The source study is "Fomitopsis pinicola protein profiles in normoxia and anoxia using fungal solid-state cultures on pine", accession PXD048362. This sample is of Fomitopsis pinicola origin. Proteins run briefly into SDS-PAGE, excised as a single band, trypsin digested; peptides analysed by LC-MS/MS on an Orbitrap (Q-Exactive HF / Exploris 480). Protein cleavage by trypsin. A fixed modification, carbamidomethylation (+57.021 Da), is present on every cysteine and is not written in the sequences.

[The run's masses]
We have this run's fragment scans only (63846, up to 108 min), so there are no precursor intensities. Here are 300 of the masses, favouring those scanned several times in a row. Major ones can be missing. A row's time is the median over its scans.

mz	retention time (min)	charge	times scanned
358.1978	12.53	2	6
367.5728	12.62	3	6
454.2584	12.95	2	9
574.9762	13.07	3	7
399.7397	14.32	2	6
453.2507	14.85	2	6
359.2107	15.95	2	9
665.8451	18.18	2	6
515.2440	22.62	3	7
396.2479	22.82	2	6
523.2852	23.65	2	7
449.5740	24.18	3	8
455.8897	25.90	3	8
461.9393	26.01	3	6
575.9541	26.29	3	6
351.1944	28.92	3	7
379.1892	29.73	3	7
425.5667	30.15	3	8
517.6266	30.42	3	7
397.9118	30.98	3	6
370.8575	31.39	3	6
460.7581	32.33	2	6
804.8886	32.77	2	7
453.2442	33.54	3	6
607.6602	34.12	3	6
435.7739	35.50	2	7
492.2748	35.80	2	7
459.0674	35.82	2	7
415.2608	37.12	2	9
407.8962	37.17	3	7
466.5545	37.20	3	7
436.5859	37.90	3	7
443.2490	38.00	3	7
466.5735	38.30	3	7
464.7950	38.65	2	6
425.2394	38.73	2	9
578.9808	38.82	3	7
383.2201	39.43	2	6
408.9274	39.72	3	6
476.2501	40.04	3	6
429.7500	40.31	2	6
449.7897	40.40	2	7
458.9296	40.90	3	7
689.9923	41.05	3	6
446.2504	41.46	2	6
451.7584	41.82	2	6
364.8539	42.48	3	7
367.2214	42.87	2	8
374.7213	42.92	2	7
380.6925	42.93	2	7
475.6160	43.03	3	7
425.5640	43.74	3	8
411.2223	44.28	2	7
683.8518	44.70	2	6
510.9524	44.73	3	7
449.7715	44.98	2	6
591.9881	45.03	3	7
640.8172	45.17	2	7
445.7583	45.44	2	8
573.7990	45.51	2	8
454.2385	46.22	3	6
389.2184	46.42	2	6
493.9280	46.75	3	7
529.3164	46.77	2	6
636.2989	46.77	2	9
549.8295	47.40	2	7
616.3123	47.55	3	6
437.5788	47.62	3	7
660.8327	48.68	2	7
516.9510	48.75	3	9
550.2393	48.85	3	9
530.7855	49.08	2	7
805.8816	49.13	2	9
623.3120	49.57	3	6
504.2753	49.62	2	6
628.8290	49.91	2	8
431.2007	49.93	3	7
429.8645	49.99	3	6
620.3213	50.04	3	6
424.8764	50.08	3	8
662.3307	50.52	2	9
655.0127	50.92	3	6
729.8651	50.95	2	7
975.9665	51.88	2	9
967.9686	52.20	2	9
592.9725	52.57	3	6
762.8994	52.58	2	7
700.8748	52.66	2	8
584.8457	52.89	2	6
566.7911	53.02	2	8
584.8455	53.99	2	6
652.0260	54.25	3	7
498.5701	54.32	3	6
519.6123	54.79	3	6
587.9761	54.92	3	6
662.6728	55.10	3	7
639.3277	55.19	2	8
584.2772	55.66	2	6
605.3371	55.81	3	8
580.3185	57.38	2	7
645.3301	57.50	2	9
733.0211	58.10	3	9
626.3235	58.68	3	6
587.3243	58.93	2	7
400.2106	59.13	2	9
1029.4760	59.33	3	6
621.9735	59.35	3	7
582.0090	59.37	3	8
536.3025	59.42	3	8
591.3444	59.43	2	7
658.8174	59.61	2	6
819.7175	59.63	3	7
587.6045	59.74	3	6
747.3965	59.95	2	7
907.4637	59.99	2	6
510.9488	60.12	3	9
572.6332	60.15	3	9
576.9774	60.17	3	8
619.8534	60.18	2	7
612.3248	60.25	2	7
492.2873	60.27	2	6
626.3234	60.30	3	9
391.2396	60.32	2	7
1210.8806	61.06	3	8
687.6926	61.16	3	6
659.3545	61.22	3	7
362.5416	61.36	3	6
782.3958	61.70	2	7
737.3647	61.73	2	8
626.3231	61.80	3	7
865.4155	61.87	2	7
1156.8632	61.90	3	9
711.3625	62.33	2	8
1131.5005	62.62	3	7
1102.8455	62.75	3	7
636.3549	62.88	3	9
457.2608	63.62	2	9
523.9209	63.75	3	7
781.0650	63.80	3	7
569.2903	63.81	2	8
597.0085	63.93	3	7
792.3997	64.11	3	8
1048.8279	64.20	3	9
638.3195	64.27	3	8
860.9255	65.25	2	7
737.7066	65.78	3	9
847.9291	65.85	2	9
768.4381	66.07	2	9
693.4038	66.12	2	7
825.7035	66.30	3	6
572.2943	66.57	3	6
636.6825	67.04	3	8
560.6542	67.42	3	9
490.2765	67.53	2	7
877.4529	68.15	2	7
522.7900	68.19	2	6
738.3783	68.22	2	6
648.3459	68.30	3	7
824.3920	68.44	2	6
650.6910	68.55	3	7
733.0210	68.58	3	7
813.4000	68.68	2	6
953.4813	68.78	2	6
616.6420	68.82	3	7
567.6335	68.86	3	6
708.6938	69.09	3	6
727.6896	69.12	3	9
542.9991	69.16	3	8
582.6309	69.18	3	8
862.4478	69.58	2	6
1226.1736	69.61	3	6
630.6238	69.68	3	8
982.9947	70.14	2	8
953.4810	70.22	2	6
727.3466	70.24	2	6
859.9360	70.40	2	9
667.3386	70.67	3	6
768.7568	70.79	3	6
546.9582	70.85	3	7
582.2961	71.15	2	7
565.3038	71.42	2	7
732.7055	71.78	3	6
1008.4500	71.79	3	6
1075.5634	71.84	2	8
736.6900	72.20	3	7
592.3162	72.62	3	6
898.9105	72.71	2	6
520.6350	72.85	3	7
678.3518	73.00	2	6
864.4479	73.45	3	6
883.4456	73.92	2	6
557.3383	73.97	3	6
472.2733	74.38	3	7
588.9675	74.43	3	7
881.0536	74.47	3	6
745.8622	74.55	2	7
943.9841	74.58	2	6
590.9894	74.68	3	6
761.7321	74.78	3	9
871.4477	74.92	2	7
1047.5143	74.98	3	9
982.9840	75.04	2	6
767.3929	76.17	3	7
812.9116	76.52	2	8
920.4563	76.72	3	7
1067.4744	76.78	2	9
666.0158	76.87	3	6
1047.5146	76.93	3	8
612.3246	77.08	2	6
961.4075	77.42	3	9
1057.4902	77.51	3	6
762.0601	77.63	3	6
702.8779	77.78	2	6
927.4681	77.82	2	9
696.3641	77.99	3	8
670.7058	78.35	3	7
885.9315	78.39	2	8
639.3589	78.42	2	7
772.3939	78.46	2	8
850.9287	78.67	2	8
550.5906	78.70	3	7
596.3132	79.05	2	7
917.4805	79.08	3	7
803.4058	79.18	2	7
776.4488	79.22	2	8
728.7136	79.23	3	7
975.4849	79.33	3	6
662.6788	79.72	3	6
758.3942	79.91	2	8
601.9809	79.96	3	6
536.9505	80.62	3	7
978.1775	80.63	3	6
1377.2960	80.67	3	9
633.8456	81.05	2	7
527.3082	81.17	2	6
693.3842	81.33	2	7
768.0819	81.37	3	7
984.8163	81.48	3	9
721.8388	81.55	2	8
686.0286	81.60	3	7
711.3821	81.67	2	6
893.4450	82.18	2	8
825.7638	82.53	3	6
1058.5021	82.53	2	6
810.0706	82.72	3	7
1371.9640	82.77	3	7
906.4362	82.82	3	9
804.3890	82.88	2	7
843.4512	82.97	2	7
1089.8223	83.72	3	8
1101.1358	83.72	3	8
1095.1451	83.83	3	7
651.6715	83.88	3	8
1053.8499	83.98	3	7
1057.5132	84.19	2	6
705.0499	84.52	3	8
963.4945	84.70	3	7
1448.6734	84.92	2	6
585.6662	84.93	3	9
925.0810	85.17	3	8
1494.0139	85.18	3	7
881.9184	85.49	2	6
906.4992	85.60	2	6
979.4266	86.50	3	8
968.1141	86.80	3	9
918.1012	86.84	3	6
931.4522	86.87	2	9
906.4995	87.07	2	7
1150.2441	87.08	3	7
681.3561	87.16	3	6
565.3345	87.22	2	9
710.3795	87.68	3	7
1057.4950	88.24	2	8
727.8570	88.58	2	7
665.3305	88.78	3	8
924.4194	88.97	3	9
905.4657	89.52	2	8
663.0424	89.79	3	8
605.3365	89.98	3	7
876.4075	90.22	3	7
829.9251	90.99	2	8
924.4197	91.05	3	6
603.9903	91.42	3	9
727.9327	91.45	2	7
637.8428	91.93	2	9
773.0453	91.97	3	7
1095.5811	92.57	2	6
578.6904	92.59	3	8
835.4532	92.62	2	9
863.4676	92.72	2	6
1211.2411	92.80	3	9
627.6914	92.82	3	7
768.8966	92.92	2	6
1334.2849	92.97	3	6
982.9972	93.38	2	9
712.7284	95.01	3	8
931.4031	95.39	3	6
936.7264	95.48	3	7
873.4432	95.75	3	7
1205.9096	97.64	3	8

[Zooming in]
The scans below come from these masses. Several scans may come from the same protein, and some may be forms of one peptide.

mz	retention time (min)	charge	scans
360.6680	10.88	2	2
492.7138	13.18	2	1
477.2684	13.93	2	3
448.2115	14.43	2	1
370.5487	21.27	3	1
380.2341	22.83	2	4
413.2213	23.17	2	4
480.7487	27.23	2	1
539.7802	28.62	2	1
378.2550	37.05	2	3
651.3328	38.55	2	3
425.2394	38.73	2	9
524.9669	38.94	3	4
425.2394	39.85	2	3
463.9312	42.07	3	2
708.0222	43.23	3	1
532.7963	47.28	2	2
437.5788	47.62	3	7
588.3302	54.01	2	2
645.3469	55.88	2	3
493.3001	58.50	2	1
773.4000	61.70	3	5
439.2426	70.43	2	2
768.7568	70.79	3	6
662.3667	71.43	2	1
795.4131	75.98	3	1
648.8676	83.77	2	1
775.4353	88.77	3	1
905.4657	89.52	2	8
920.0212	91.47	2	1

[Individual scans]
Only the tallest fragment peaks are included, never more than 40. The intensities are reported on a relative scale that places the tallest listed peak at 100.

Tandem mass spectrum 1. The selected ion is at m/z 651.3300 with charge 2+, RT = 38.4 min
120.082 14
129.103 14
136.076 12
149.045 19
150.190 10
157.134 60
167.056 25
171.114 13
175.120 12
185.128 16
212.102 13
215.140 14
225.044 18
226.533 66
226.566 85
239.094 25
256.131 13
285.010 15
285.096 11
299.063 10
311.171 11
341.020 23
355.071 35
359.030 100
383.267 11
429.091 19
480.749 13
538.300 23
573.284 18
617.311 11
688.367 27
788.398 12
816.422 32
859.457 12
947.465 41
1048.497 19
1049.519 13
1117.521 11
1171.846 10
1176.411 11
Candidates: {"VGPTMQADEVVR": "firm"}
Labelled peaks: a2 (129.10), y1 (175.12), y10²⁺ (573.28), y6 (688.37), y7 (816.42), y8 (947.47), y9 (1048.50)

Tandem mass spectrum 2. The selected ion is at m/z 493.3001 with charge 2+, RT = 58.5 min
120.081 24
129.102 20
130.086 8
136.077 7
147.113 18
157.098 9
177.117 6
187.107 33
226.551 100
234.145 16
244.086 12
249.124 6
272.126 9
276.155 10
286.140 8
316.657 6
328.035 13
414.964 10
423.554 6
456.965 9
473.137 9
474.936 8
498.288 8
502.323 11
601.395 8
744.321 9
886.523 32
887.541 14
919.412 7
Candidates: {"VGDLVLLEK": "firm"}
Labelled peaks: a2 (129.10), y1-NH3 (130.09), y1 (147.11), b2 (157.10), b3 (272.13), y2 (276.16), internal-GDL (286.14), y4 (502.32), y5 (601.40), y8 (886.52)

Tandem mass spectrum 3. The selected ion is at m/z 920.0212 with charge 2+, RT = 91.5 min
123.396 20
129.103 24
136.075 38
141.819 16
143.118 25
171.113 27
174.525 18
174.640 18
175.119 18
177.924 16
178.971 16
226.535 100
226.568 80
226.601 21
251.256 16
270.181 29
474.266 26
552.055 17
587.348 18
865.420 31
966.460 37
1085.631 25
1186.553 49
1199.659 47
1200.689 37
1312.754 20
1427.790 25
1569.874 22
Candidates: {"GIVAADINASQIVLGLER": "firm"}
Labelled peaks: a2 (143.12), b2 (171.11), y1 (175.12), b3 (270.18), y4 (474.27), y5 (587.35), y10 (1085.63), y11 (1199.66), y12 (1312.75), y13 (1427.79), y15 (1569.87)

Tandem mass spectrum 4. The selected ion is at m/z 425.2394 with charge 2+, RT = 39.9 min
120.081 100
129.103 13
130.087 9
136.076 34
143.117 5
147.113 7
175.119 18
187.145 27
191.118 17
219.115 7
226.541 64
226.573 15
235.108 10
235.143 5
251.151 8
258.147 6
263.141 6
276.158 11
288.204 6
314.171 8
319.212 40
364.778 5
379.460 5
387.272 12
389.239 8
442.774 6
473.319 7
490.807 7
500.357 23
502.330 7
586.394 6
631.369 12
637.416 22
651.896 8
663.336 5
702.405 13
Candidates: {"FAELIEK": "good"}
Labelled peaks: immonium F (120.08), y1-H2O (129.10), y1-NH3 (130.09), y1 (147.11), a2 (191.12), b2 (219.12), y2-H2O (258.15), y2 (276.16), internal-AEL (314.17), y3 (389.24), y4 (502.33), y5 (631.37), y6 (702.41)

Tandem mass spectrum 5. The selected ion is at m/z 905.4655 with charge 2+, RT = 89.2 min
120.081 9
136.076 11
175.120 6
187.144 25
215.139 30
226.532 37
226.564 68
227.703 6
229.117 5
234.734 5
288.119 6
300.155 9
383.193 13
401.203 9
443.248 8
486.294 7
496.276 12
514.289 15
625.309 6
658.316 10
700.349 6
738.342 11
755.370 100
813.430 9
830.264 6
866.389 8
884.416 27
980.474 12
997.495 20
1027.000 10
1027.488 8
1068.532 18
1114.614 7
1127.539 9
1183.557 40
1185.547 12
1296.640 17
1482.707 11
Candidates: {"TLLDAIDAIEPPSRPSD": "firm"}
Labelled peaks: a2 (187.14), b2 (215.14), internal-LD (229.12), internal-LDA (300.16), b4 (443.25), a5 (486.29), b5-H2O (496.28), b5 (514.29), y6 (658.32), y7-NH3 (738.34), y7 (755.37), b8 (813.43), y8-H2O (866.39), y8 (884.42), y9-NH3 (980.47), y9 (997.50), y10 (1068.53), y11 (1183.56), y12 (1296.64), y14 (1482.71)

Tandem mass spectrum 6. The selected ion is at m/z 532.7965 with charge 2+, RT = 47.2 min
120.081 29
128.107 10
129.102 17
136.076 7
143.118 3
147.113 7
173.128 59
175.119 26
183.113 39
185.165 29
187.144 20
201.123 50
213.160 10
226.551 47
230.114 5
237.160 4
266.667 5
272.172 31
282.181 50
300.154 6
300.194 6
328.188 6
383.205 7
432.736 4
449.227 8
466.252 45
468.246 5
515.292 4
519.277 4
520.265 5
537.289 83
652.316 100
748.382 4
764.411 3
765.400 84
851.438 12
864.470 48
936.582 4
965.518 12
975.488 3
Candidates: {"VTVIDAPGHR": "firm"}
Labelled peaks: a2 (173.13), y1 (175.12), b2-H2O (183.11), internal-VI-CO (185.17), b2 (201.12), internal-VI (213.16), b3-H2O (282.18), internal-IDA (300.15), b3 (300.19), internal-VID (328.19), y7²⁺ (383.21), y8²⁺ (432.74), y4-NH3 (449.23), y4 (466.25), y5-NH3 (520.27), y5 (537.29), y6 (652.32), y7 (765.40), y8 (864.47), y9 (965.52)

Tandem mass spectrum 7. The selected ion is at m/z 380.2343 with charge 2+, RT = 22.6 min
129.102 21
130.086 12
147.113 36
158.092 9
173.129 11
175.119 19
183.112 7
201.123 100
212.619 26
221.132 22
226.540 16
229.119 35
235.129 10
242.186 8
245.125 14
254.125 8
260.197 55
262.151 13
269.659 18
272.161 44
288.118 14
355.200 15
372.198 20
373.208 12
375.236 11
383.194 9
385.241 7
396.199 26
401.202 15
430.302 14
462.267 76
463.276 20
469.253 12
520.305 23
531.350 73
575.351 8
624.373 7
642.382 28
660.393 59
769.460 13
Candidates: {"VETGIIK": "good"}
Labelled peaks: y1-H2O (129.10), y1-NH3 (130.09), y1 (147.11), a2 (201.12), b2 (229.12), y2-H2O (242.19), y2 (260.20), internal-TGI (272.16), internal-ETG (288.12), internal-ETGI (401.20), y4 (430.30), y5 (531.35), y6-H2O (642.38), y6 (660.39)
Probably co-isolated: TNRPPISLSR/3 at m/z 380.89, with y1 (175.12), y2 (262.15), b3 (372.20), y3 (375.24), y4 (462.27), b4 (469.25), y5 (575.35), y7 (769.46)

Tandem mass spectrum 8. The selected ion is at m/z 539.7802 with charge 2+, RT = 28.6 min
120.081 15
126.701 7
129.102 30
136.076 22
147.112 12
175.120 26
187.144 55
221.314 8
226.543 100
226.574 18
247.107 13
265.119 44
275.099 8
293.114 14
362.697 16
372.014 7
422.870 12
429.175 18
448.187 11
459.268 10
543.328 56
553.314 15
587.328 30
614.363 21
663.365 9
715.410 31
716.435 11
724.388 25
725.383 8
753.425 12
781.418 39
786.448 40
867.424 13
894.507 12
Candidates: {"EYATAPLGTR": "firm"}
Labelled peaks: immonium Y (136.08), y1 (175.12), a2 (265.12), b2-H2O (275.10), b2 (293.11), y5 (543.33), y6 (614.36), y7 (715.41), y8 (786.45)
Probably co-isolated: RLPGEVEIHQNGLR/3 at m/z 539.97, with y4 (459.27), b5 (553.31), y5 (587.33), y6 (724.39), b7 (781.42), b8 (894.51)

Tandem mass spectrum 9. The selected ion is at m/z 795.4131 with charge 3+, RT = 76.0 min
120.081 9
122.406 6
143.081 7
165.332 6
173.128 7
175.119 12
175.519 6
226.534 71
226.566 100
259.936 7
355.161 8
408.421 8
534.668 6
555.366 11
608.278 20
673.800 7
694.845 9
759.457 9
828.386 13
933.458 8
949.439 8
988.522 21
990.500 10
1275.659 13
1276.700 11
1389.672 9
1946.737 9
Candidates: {"QQAAATEQPALSTVDNGFPVLAR": "good"}
Labelled peaks: immonium F (120.08), y1 (175.12), internal-EQP (355.16), y5 (555.37), y7 (759.46), b8 (828.39), y9 (988.52), y12 (1275.66)

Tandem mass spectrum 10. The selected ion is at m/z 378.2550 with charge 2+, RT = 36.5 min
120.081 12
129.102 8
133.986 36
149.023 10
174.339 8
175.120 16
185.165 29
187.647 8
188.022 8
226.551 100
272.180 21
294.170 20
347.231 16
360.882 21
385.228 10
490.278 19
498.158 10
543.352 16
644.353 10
Candidates: {"VLPVLSK": "good"}
Labelled peaks: y1-H2O (129.10), a2 (185.17), y5²⁺ (272.18), y3 (347.23), y5 (543.35)

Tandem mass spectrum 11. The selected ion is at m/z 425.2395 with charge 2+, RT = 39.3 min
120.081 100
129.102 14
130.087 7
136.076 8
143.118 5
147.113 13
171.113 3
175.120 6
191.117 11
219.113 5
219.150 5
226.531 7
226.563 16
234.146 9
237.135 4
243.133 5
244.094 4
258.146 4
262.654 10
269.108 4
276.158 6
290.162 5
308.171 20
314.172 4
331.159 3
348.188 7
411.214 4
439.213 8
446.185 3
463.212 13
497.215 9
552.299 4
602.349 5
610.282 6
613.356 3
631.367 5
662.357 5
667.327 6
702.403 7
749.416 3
The same precursor as scan 4. Recurring here: that scan's b2, y1, y2, y5 and y6.
Candidates: {"FAELIEK": "tentative"}
Labelled peaks: immonium F (120.08), y1-H2O (129.10), y1-NH3 (130.09), y1 (147.11), a2 (191.12), b2 (219.11), internal-EL (243.13), y2-H2O (258.15), y2 (276.16), internal-AEL (314.17), y5-H2O (613.36), y5 (631.37), y6 (702.40)
Probably co-isolated: AVHMLDFDNSK/3 at m/z 426.20, with b2 (171.11), y2 (234.15), b3 (308.17), y3 (348.19), b4 (439.21), y4 (463.21), b5 (552.30), y5 (610.28), b6 (667.33)

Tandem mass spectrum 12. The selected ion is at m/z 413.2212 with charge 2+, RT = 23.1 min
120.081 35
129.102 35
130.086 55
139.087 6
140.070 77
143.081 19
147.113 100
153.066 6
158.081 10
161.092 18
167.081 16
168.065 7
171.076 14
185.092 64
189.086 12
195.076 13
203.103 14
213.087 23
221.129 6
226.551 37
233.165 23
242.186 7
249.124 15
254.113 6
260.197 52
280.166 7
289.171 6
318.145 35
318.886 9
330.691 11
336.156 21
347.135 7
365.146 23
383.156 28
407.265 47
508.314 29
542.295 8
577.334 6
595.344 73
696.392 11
Candidates: {"ETSTFIK": "firm"}
Labelled peaks: immonium F (120.08), y1-H2O (129.10), y1-NH3 (130.09), y1 (147.11), internal-TS-CO (161.09), internal-TS-H2O (171.08), internal-TS (189.09), a2 (203.10), b2-H2O (213.09), internal-TF-CO (221.13), y2-H2O (242.19), internal-TF (249.12), y2 (260.20), y5-H2O²⁺ (289.17), internal-STF-H2O (318.15), internal-STF (336.16), y3 (407.27), y4 (508.31), y5-H2O (577.33), y5 (595.34), y6 (696.39)

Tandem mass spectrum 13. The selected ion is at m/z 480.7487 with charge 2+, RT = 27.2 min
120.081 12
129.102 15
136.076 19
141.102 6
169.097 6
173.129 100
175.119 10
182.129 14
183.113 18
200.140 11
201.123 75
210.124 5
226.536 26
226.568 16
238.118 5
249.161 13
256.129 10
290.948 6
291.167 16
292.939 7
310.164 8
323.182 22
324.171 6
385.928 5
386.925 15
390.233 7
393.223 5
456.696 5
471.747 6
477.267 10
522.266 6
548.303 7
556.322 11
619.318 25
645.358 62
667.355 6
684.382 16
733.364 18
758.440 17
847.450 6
Candidates: {"QVNPEAFR": "firm"}
Labelled peaks: immonium F (120.08), y1 (175.12), a2 (200.14), b2-H2O (210.12), y5²⁺ (310.16), b3-H2O (324.17), y3 (393.22), p-H2O²⁺ (471.75), y4 (522.27), y5 (619.32), y6 (733.36)
Probably co-isolated: TVIPASVSGK/2 at m/z 479.78, with b2 (201.12), y3 (291.17), y4 (390.23), y5 (477.27), y6 (548.30), y7 (645.36), y8 (758.44)

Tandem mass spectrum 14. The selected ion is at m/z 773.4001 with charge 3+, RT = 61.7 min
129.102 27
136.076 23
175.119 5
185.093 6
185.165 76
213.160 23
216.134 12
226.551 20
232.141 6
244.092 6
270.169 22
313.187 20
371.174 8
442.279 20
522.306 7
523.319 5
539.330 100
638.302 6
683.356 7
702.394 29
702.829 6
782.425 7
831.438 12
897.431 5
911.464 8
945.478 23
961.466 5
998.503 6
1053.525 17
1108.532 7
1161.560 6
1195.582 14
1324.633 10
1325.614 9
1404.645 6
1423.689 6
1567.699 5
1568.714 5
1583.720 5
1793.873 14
Candidates: {"LVPSKPLCVESYNEYPPLGR": "firm"}
Labelled peaks: immonium Y (136.08), y1 (175.12), internal-PS (185.09), a2 (185.17), b2 (213.16), internal-SK (216.13), y2 (232.14), internal-NE (244.09), y5²⁺ (270.17), internal-PSK (313.19), internal-PLC (371.17), y4 (442.28), y5-NH3 (522.31), y5 (539.33), internal-PSKPLC (683.36), y6 (702.39), y7 (831.44), y15²⁺ (897.43), y8 (945.48), y18²⁺ (1053.53), y10 (1195.58), y12 (1423.69), y13 (1583.72)

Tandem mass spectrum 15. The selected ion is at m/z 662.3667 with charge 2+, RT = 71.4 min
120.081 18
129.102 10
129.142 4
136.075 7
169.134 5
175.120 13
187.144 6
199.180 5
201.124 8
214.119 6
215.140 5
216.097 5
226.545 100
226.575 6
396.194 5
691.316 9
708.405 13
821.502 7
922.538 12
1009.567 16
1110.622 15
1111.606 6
Candidates: {"VNTSTLSSVIFR": "firm"}
Labelled peaks: immonium F (120.08), y1 (175.12), b2 (214.12), y6 (708.41), y8 (922.54), y9 (1009.57), y10 (1110.62)

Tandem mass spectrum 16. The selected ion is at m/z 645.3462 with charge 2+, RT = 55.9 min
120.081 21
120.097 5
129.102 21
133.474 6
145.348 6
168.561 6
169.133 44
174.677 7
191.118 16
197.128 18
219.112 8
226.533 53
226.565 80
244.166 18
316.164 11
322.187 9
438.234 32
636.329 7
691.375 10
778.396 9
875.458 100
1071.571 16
Candidates: {"AFPVPSSLASSAR": "good"}
Labelled peaks: immonium F (120.08), internal-PV-CO (169.13), a2 (191.12), internal-PV (197.13), b2 (219.11), b3 (316.16), y9²⁺ (438.23), p-H2O²⁺ (636.33), y7 (691.38), y8 (778.40), y9 (875.46), y11 (1071.57)

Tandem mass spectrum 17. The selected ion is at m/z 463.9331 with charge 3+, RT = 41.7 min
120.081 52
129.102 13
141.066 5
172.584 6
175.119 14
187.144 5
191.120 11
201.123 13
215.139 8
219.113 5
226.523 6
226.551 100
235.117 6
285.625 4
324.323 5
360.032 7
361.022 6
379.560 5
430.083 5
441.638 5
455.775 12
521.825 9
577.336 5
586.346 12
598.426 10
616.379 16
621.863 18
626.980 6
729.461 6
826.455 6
Candidates: {"FAELIEKIDRR": "good"}
Labelled peaks: immonium F (120.08), y1 (175.12), a2 (191.12), b2 (219.11), y8²⁺ (521.83), y9-H2O²⁺ (577.34), y9²⁺ (586.35), y10²⁺ (621.86)

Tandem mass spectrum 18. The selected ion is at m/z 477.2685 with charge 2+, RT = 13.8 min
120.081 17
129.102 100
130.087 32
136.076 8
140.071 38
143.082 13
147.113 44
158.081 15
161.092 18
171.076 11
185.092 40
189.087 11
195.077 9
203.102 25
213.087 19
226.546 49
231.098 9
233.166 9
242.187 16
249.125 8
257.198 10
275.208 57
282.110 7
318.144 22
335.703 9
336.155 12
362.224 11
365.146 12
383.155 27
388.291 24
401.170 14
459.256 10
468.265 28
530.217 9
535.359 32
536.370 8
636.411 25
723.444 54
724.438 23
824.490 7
Against scan 12, this peptide measures about 128.09 Da heavier. Recurring here: that scan's y1. Moved by the same mass: that scan's y2 to 388.29 (y3 here), y3 to 535.36 (y4 here), y4 to 636.41 (y5 here), y5 to 723.44 (y6 here), y6 to 824.49 (y7 here).
Candidates: {"ETSTFIKK": "firm"}
Labelled peaks: immonium F (120.08), y1-H2O (129.10), y1-NH3 (130.09), y1 (147.11), internal-TS-CO (161.09), internal-TS-H2O (171.08), internal-TS (189.09), a2 (203.10), b2-H2O (213.09), b2 (231.10), internal-IK (242.19), internal-TF (249.13), y2-H2O (257.20), y2 (275.21), internal-STF-H2O (318.14), internal-STF (336.16), y6²⁺ (362.22), y3 (388.29), b4-H2O (401.17), p-H2O²⁺ (468.27), y4 (535.36), y5 (636.41), y6 (723.44), y7 (824.49)

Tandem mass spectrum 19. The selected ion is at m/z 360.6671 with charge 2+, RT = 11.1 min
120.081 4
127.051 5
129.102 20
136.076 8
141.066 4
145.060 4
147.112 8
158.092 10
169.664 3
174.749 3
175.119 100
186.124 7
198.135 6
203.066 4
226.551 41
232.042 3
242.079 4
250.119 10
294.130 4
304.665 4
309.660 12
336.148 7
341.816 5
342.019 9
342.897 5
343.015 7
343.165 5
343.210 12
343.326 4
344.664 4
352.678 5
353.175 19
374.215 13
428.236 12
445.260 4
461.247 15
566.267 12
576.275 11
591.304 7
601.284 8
Candidates: {"GSDSGAAR": "fair"}
Labelled peaks: b2-H2O (127.05), b2 (145.06), y1-NH3 (158.09), y1 (175.12), b3-H2O (242.08), y4 (374.22), y5 (461.25), y6 (576.28)

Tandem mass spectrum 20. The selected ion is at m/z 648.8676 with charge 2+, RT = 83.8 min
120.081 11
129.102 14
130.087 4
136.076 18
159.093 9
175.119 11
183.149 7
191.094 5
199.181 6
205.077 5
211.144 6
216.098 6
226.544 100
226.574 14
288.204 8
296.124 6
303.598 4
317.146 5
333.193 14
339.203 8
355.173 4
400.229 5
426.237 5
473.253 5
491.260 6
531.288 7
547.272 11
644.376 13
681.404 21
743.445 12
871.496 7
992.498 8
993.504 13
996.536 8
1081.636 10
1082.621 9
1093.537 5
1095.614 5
Candidates: {"QSPLQVLADAVR": "firm"}
Labelled peaks: y1 (175.12), b2 (216.10), b3-NH3 (296.12), b4 (426.24), y5 (531.29), y6 (644.38), y7 (743.45), y8 (871.50), y10 (1081.64)

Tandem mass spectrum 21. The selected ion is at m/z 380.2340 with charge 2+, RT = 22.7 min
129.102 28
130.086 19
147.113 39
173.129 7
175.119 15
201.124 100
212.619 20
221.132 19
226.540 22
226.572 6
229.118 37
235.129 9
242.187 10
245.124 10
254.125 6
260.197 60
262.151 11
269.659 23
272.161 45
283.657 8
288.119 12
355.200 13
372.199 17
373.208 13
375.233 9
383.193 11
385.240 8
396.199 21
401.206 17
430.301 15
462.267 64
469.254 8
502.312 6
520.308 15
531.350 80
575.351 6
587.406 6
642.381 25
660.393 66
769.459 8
Same precursor as scan 7 and at about the same time. Recurring here: scan 7's b2, y1, y2, y4, y5 and y6.
Candidates: {"VETGIIK": "good"}
Labelled peaks: y1-H2O (129.10), y1-NH3 (130.09), y1 (147.11), a2 (201.12), b2 (229.12), y2-H2O (242.19), y2 (260.20), internal-TGI (272.16), internal-ETG (288.12), internal-ETGI (401.21), y4 (430.30), y5 (531.35), y6-H2O (642.38), y6 (660.39)
Probably co-isolated: TNRPPISLSR/3 at m/z 380.89, with y1 (175.12), y2 (262.15), b3 (372.20), y3 (375.23), y4 (462.27), b4 (469.25), y5 (575.35), y7 (769.46)

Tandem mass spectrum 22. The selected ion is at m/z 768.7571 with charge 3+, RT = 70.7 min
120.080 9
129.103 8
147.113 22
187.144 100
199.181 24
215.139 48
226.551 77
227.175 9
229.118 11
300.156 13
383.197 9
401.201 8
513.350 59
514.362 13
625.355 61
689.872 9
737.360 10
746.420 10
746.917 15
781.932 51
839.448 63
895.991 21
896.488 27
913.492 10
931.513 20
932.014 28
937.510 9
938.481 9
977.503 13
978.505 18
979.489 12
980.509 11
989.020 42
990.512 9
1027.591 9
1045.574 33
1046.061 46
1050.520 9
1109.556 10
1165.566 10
Candidates: {"TLLDAIDAIEPPSRPSDKPLR": "firm"}
Labelled peaks: a2 (187.14), internal-LL-CO (199.18), b2 (215.14), internal-LL (227.18), internal-LD (229.12), internal-LDA (300.16), y4 (513.35), y11²⁺ (625.36), y12²⁺ (689.87), y13²⁺ (746.42), b14²⁺ (746.92), y14²⁺ (781.93), y15²⁺ (839.45), y16²⁺ (895.99), y16²⁺ iso1 (896.49), y17²⁺ (931.51), y17²⁺ iso1 (932.01), y18-NH3²⁺ (980.51), y18²⁺ (989.02), y19²⁺ (1045.57)

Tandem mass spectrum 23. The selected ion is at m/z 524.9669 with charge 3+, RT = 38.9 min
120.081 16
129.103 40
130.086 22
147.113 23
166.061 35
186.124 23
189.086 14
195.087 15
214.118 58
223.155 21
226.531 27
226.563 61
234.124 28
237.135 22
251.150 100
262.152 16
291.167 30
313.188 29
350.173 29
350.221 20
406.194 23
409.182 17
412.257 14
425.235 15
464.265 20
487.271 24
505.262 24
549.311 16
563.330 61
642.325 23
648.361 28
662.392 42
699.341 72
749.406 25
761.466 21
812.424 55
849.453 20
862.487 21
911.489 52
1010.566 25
Candidates: {"LHVNVVVIGHVDSGK": "firm"}
Labelled peaks: y1-H2O (129.10), y1-NH3 (130.09), y1 (147.11), y2-H2O (186.12), y4-NH3²⁺ (195.09), internal-VN (214.12), a2 (223.16), internal-HV (237.14), b2 (251.15), y3 (291.17), internal-VNV (313.19), y7²⁺ (350.17), b3 (350.22), y4 (406.19), internal-GHVD (409.18), internal-VNVV (412.26), b4 (464.27), y14³⁺ (487.27), y5 (505.26), b5 (563.33), y6 (642.33), b6 (662.39), y7 (699.34), b7 (761.47), y8 (812.42), y9 (911.49), y10 (1010.57)

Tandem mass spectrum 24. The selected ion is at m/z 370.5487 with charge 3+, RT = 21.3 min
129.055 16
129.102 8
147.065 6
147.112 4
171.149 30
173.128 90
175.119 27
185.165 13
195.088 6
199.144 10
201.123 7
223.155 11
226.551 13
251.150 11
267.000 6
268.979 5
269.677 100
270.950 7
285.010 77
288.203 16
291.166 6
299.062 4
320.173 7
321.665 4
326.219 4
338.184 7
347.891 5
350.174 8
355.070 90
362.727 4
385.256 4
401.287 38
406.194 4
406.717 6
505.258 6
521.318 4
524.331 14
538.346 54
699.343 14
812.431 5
Compared with scan 23, this peptide measures about 463.25 Da lighter. The peaks in common include scan 23's y1, y3, y4, y5, y7, y7²⁺ and y8. Moved by the same mass: scan 23's b6 to 199.14 (b2 here).
Candidates: {"VVVIGHVDSGK": "good"}
Labelled peaks: y1-H2O (129.10), y1 (147.11), a2 (171.15), y4-NH3²⁺ (195.09), b2 (199.14), y3 (291.17), y6²⁺ (321.67), y7²⁺ (350.17), y4 (406.19), y8²⁺ (406.72), y5 (505.26), y7 (699.34), y8 (812.43)

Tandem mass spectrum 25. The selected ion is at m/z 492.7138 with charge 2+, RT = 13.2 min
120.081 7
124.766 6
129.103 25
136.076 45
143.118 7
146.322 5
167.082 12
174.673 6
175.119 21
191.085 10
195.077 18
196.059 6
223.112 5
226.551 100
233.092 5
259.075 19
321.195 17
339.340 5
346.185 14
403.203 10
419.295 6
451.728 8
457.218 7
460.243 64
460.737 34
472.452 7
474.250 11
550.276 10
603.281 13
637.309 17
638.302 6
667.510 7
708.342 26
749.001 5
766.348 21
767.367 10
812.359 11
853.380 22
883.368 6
Candidates: {"MSYEQGGGR": "firm"}
Labelled peaks: immonium Y (136.08), y1 (175.12), a2 (191.09), y4 (346.19), y5-NH3 (457.22), y5 (474.25), y6 (603.28), y7 (766.35), y8 (853.38)

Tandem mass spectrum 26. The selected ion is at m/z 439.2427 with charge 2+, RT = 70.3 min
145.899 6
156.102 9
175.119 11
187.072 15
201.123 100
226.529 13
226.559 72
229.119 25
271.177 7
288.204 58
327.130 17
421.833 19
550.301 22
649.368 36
Candidates: {"DIVFDLR": "firm"}
Labelled peaks: y1 (175.12), a2 (201.12), b2 (229.12), y2-NH3 (271.18), y2 (288.20), y4 (550.30), y5 (649.37)

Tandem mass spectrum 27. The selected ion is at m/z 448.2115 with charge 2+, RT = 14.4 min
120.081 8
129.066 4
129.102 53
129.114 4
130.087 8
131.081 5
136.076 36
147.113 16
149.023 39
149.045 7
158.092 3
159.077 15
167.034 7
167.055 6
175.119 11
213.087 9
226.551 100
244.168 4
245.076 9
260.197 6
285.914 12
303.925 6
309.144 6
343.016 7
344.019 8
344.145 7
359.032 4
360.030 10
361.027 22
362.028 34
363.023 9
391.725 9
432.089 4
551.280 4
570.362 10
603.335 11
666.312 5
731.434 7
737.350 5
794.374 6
Candidates: {"TGADFQEK": "good"}
Labelled peaks: immonium F (120.08), y1-H2O (129.10), y1-NH3 (130.09), a2 (131.08), y1 (147.11), b2 (159.08), y4 (551.28), y5 (666.31), y6 (737.35), y7 (794.37)

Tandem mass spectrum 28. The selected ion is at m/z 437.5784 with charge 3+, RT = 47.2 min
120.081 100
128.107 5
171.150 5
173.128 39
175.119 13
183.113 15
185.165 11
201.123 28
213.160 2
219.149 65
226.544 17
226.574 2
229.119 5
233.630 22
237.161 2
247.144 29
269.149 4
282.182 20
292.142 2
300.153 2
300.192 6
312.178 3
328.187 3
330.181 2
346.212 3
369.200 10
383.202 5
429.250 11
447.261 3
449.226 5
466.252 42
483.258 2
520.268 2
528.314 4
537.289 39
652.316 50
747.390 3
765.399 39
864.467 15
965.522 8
Relative to scan 6, the neutral mass is about 246.13 Da heavier. The peaks in common include scan 6's y1, y4, y5, y6, y7, y7²⁺, y8 and y9. Shifted by that mass: scan 6's b2 to 447.26 (b4 here).
Candidates: {"FVVTVIDAPGHR": "firm"}
Labelled peaks: immonium F (120.08), internal-VT-CO (173.13), y1 (175.12), internal-VT-H2O (183.11), internal-VI-CO (185.17), internal-VT (201.12), internal-VI (213.16), a2 (219.15), internal-ID (229.12), y4²⁺ (233.63), b2 (247.14), y5²⁺ (269.15), internal-VVT-H2O (282.18), internal-PGH (292.14), internal-IDA (300.15), internal-VVT (300.19), y2 (312.18), internal-VID (328.19), b3 (346.21), y3 (369.20), y7²⁺ (383.20), b4-H2O (429.25), b4 (447.26), y4-NH3 (449.23), y4 (466.25), y9²⁺ (483.26), y5-NH3 (520.27), b5-H2O (528.31), y5 (537.29), y6 (652.32), y7-H2O (747.39), y7 (765.40), y8 (864.47), y9 (965.52)

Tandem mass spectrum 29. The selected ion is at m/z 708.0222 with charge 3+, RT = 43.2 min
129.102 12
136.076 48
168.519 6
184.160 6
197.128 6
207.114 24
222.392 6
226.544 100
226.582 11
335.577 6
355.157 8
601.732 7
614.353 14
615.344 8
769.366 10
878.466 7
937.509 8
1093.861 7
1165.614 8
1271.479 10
Candidates: unknown

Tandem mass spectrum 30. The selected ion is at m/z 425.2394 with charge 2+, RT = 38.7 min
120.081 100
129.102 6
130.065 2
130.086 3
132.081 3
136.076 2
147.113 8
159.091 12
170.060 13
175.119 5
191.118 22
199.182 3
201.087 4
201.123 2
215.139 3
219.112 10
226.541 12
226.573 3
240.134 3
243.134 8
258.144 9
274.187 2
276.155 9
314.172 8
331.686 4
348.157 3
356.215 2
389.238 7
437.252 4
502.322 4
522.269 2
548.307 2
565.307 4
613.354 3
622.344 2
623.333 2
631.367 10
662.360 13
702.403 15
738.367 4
The same precursor as scan 4. Recurring here: that scan's b2, y1, y2, y3, y4, y5 and y6.
Candidates: {"FAELIEK": "good"}
Labelled peaks: immonium F (120.08), y1-H2O (129.10), y1-NH3 (130.09), y1 (147.11), a2 (191.12), internal-AE (201.09), internal-EL-CO (215.14), b2 (219.11), internal-EL (243.13), y2-H2O (258.14), y2 (276.16), internal-AEL (314.17), b3 (348.16), internal-ELI (356.22), y3 (389.24), y4 (502.32), y5-H2O (613.35), y5 (631.37), y6 (702.40)

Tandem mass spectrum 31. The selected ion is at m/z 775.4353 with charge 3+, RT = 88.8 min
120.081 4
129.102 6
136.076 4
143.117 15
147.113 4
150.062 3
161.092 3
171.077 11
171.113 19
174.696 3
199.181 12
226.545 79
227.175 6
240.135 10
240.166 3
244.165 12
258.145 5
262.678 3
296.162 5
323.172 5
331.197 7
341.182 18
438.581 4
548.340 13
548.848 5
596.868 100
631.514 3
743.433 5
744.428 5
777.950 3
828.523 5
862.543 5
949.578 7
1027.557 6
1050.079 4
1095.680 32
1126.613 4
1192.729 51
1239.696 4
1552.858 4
Candidates: {"ILGSGTSGVAELLVFHPVDTIAK": "good"}
Labelled peaks: immonium F (120.08), y1-H2O (129.10), y1 (147.11), a2 (199.18), b2 (227.18), y7 (743.43), y9 (1027.56), y10 (1126.61), y11 (1239.70), y14 (1552.86)
Probably co-isolated: GLSTPPGLSILLASPK/2 at m/z 775.96, with b2 (171.11), y2 (244.17), b3 (258.15), y3 (331.20), y8 (828.52), y11 (1095.68), y12 (1192.73)

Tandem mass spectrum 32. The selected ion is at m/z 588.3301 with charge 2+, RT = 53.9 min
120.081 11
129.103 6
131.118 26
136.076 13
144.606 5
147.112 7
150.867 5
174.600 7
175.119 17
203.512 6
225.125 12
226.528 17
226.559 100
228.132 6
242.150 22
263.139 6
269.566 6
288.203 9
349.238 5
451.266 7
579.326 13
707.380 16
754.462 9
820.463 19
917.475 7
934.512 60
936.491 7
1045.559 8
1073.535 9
Candidates: {"LQNLQQYLR": "firm"}
Labelled peaks: immonium Y (136.08), y1 (175.12), b2-NH3 (225.13), internal-NL (228.13), b2 (242.15), y2 (288.20), y3 (451.27), y4 (579.33), y5 (707.38), y6 (820.46), y7-NH3 (917.48), y7 (934.51)

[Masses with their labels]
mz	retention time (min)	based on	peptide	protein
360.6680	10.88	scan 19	GSDSGAAR (uncertain)	Mitochondrial carrier protein (S8E1H9), if the peptide is right
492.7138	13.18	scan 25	MSYEQGGGR	Phospho-2-dehydro-3-deoxyheptonate aldolase (S8E8A3)
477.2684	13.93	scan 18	ETSTFIKK	Elongation factor 1-alpha (S8EGQ5)
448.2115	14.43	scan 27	TGADFQEK	DNA damage-binding protein 1 (S8EJ22)
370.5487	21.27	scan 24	VVVIGHVDSGK	Elongation factor 1-alpha (S8EGQ5)
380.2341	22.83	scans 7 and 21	VETGIIK	Elongation factor 1-alpha (S8EGQ5)
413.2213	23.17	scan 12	ETSTFIK	Elongation factor 1-alpha (S8EGQ5)
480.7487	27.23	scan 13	QVNPEAFR	Mitochondrial carrier protein (S8E1H9)
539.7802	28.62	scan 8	EYATAPLGTR	Mitochondrial carrier protein (S8E1H9)
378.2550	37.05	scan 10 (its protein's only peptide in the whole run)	VLPVLSK	Zn(2)-C6 fungal-type domain-containing protein (S8FHQ0) (rests on one peptide)
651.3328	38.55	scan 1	VGPTMQADEVVR	Phospho-2-dehydro-3-deoxyheptonate aldolase (S8E8A3)
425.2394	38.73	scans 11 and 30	FAELIEK	Elongation factor 1-alpha (S8EGQ5)
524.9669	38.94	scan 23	LHVNVVVIGHVDSGK	Elongation factor 1-alpha (S8EGQ5)
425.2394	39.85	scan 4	FAELIEK	Elongation factor 1-alpha (S8EGQ5)
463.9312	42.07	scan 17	FAELIEKIDRR	Elongation factor 1-alpha (S8EGQ5)
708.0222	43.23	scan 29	not assigned	-
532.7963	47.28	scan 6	VTVIDAPGHR	Elongation factor 1-alpha (S8EGQ5)
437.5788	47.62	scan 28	FVVTVIDAPGHR	Elongation factor 1-alpha (S8EGQ5)
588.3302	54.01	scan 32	LQNLQQYLR	Aminotransferase class I/classII large domain-containing protein (S8FWZ3)
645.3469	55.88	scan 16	AFPVPSSLASSAR	Phospho-2-dehydro-3-deoxyheptonate aldolase (S8E8A3)
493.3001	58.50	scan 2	VGDLVLLEK	Phospholipid-transporting ATPase (S8FCI9)
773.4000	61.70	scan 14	LVPSKPLCVESYNEYPPLGR	Elongation factor 1-alpha (S8EGQ5)
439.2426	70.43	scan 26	DIVFDLR	F-actin-capping protein subunit beta (S8DS64)
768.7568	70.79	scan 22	TLLDAIDAIEPPSRPSDKPLR	Elongation factor 1-alpha (S8EGQ5)
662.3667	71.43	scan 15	VNTSTLSSVIFR	Mitochondrial carrier protein (S8E1H9)
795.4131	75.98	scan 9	QQAAATEQPALSTVDNGFPVLAR	Meiotically up-regulated protein Msb1/Mug8 domain-containing protein (S8E7G0)
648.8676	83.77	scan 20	QSPLQVLADAVR	Meiotically up-regulated protein Msb1/Mug8 domain-containing protein (S8E7G0)
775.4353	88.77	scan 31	ILGSGTSGVAELLVFHPVDTIAK	Mitochondrial carrier protein (S8E1H9)
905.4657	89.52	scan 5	TLLDAIDAIEPPSRPSD	Elongation factor 1-alpha (S8EGQ5)
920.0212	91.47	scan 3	GIVAADINASQIVLGLER	DNA damage-binding protein 1 (S8EJ22)

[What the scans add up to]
- Scans 1, 16 and 25: 3 peptides of Phospho-2-dehydro-3-deoxyheptonate aldolase (FOMPIDRAFT_1036613, S8E8A3, Fomitopsis schrenkii). These scans cover residues 225-233, 259-271 and 330-341 of its 516 residues.
- Scans 3 and 27: 2 peptides of DNA damage-binding protein 1 (FOMPIDRAFT_1027396, S8EJ22, Fomitopsis schrenkii). These scans cover residues 509-516 and 637-654 of its 1254 residues.
- Scans 4, 5, 6, 7, 12, 14, 17, 18, 21, 22, 23, 24, 28 and 30: 12 peptides of Elongation factor 1-alpha (FOMPIDRAFT_1021956, S8EGQ5, Fomitopsis schrenkii). These scans cover residues 6-20, 85-96, 171-178, 225-245, 265-271, 370-380 and 402-421 of its 460 residues. Scan 11 may belong here too.
- Scans 8, 13, 15 and 31: 4 peptides of Mitochondrial carrier protein (FOMPIDRAFT_1025127, S8E1H9, Fomitopsis schrenkii). These scans cover residues 17-39, 48-69 and 149-156 of its 299 residues. Scan 19 may belong here too.
- Scans 9 and 20: 2 peptides of Meiotically up-regulated protein Msb1/Mug8 domain-containing protein (FOMPIDRAFT_1060869, S8E7G0, Fomitopsis schrenkii). These scans cover residues 410-421 and 440-462 of its 1129 residues.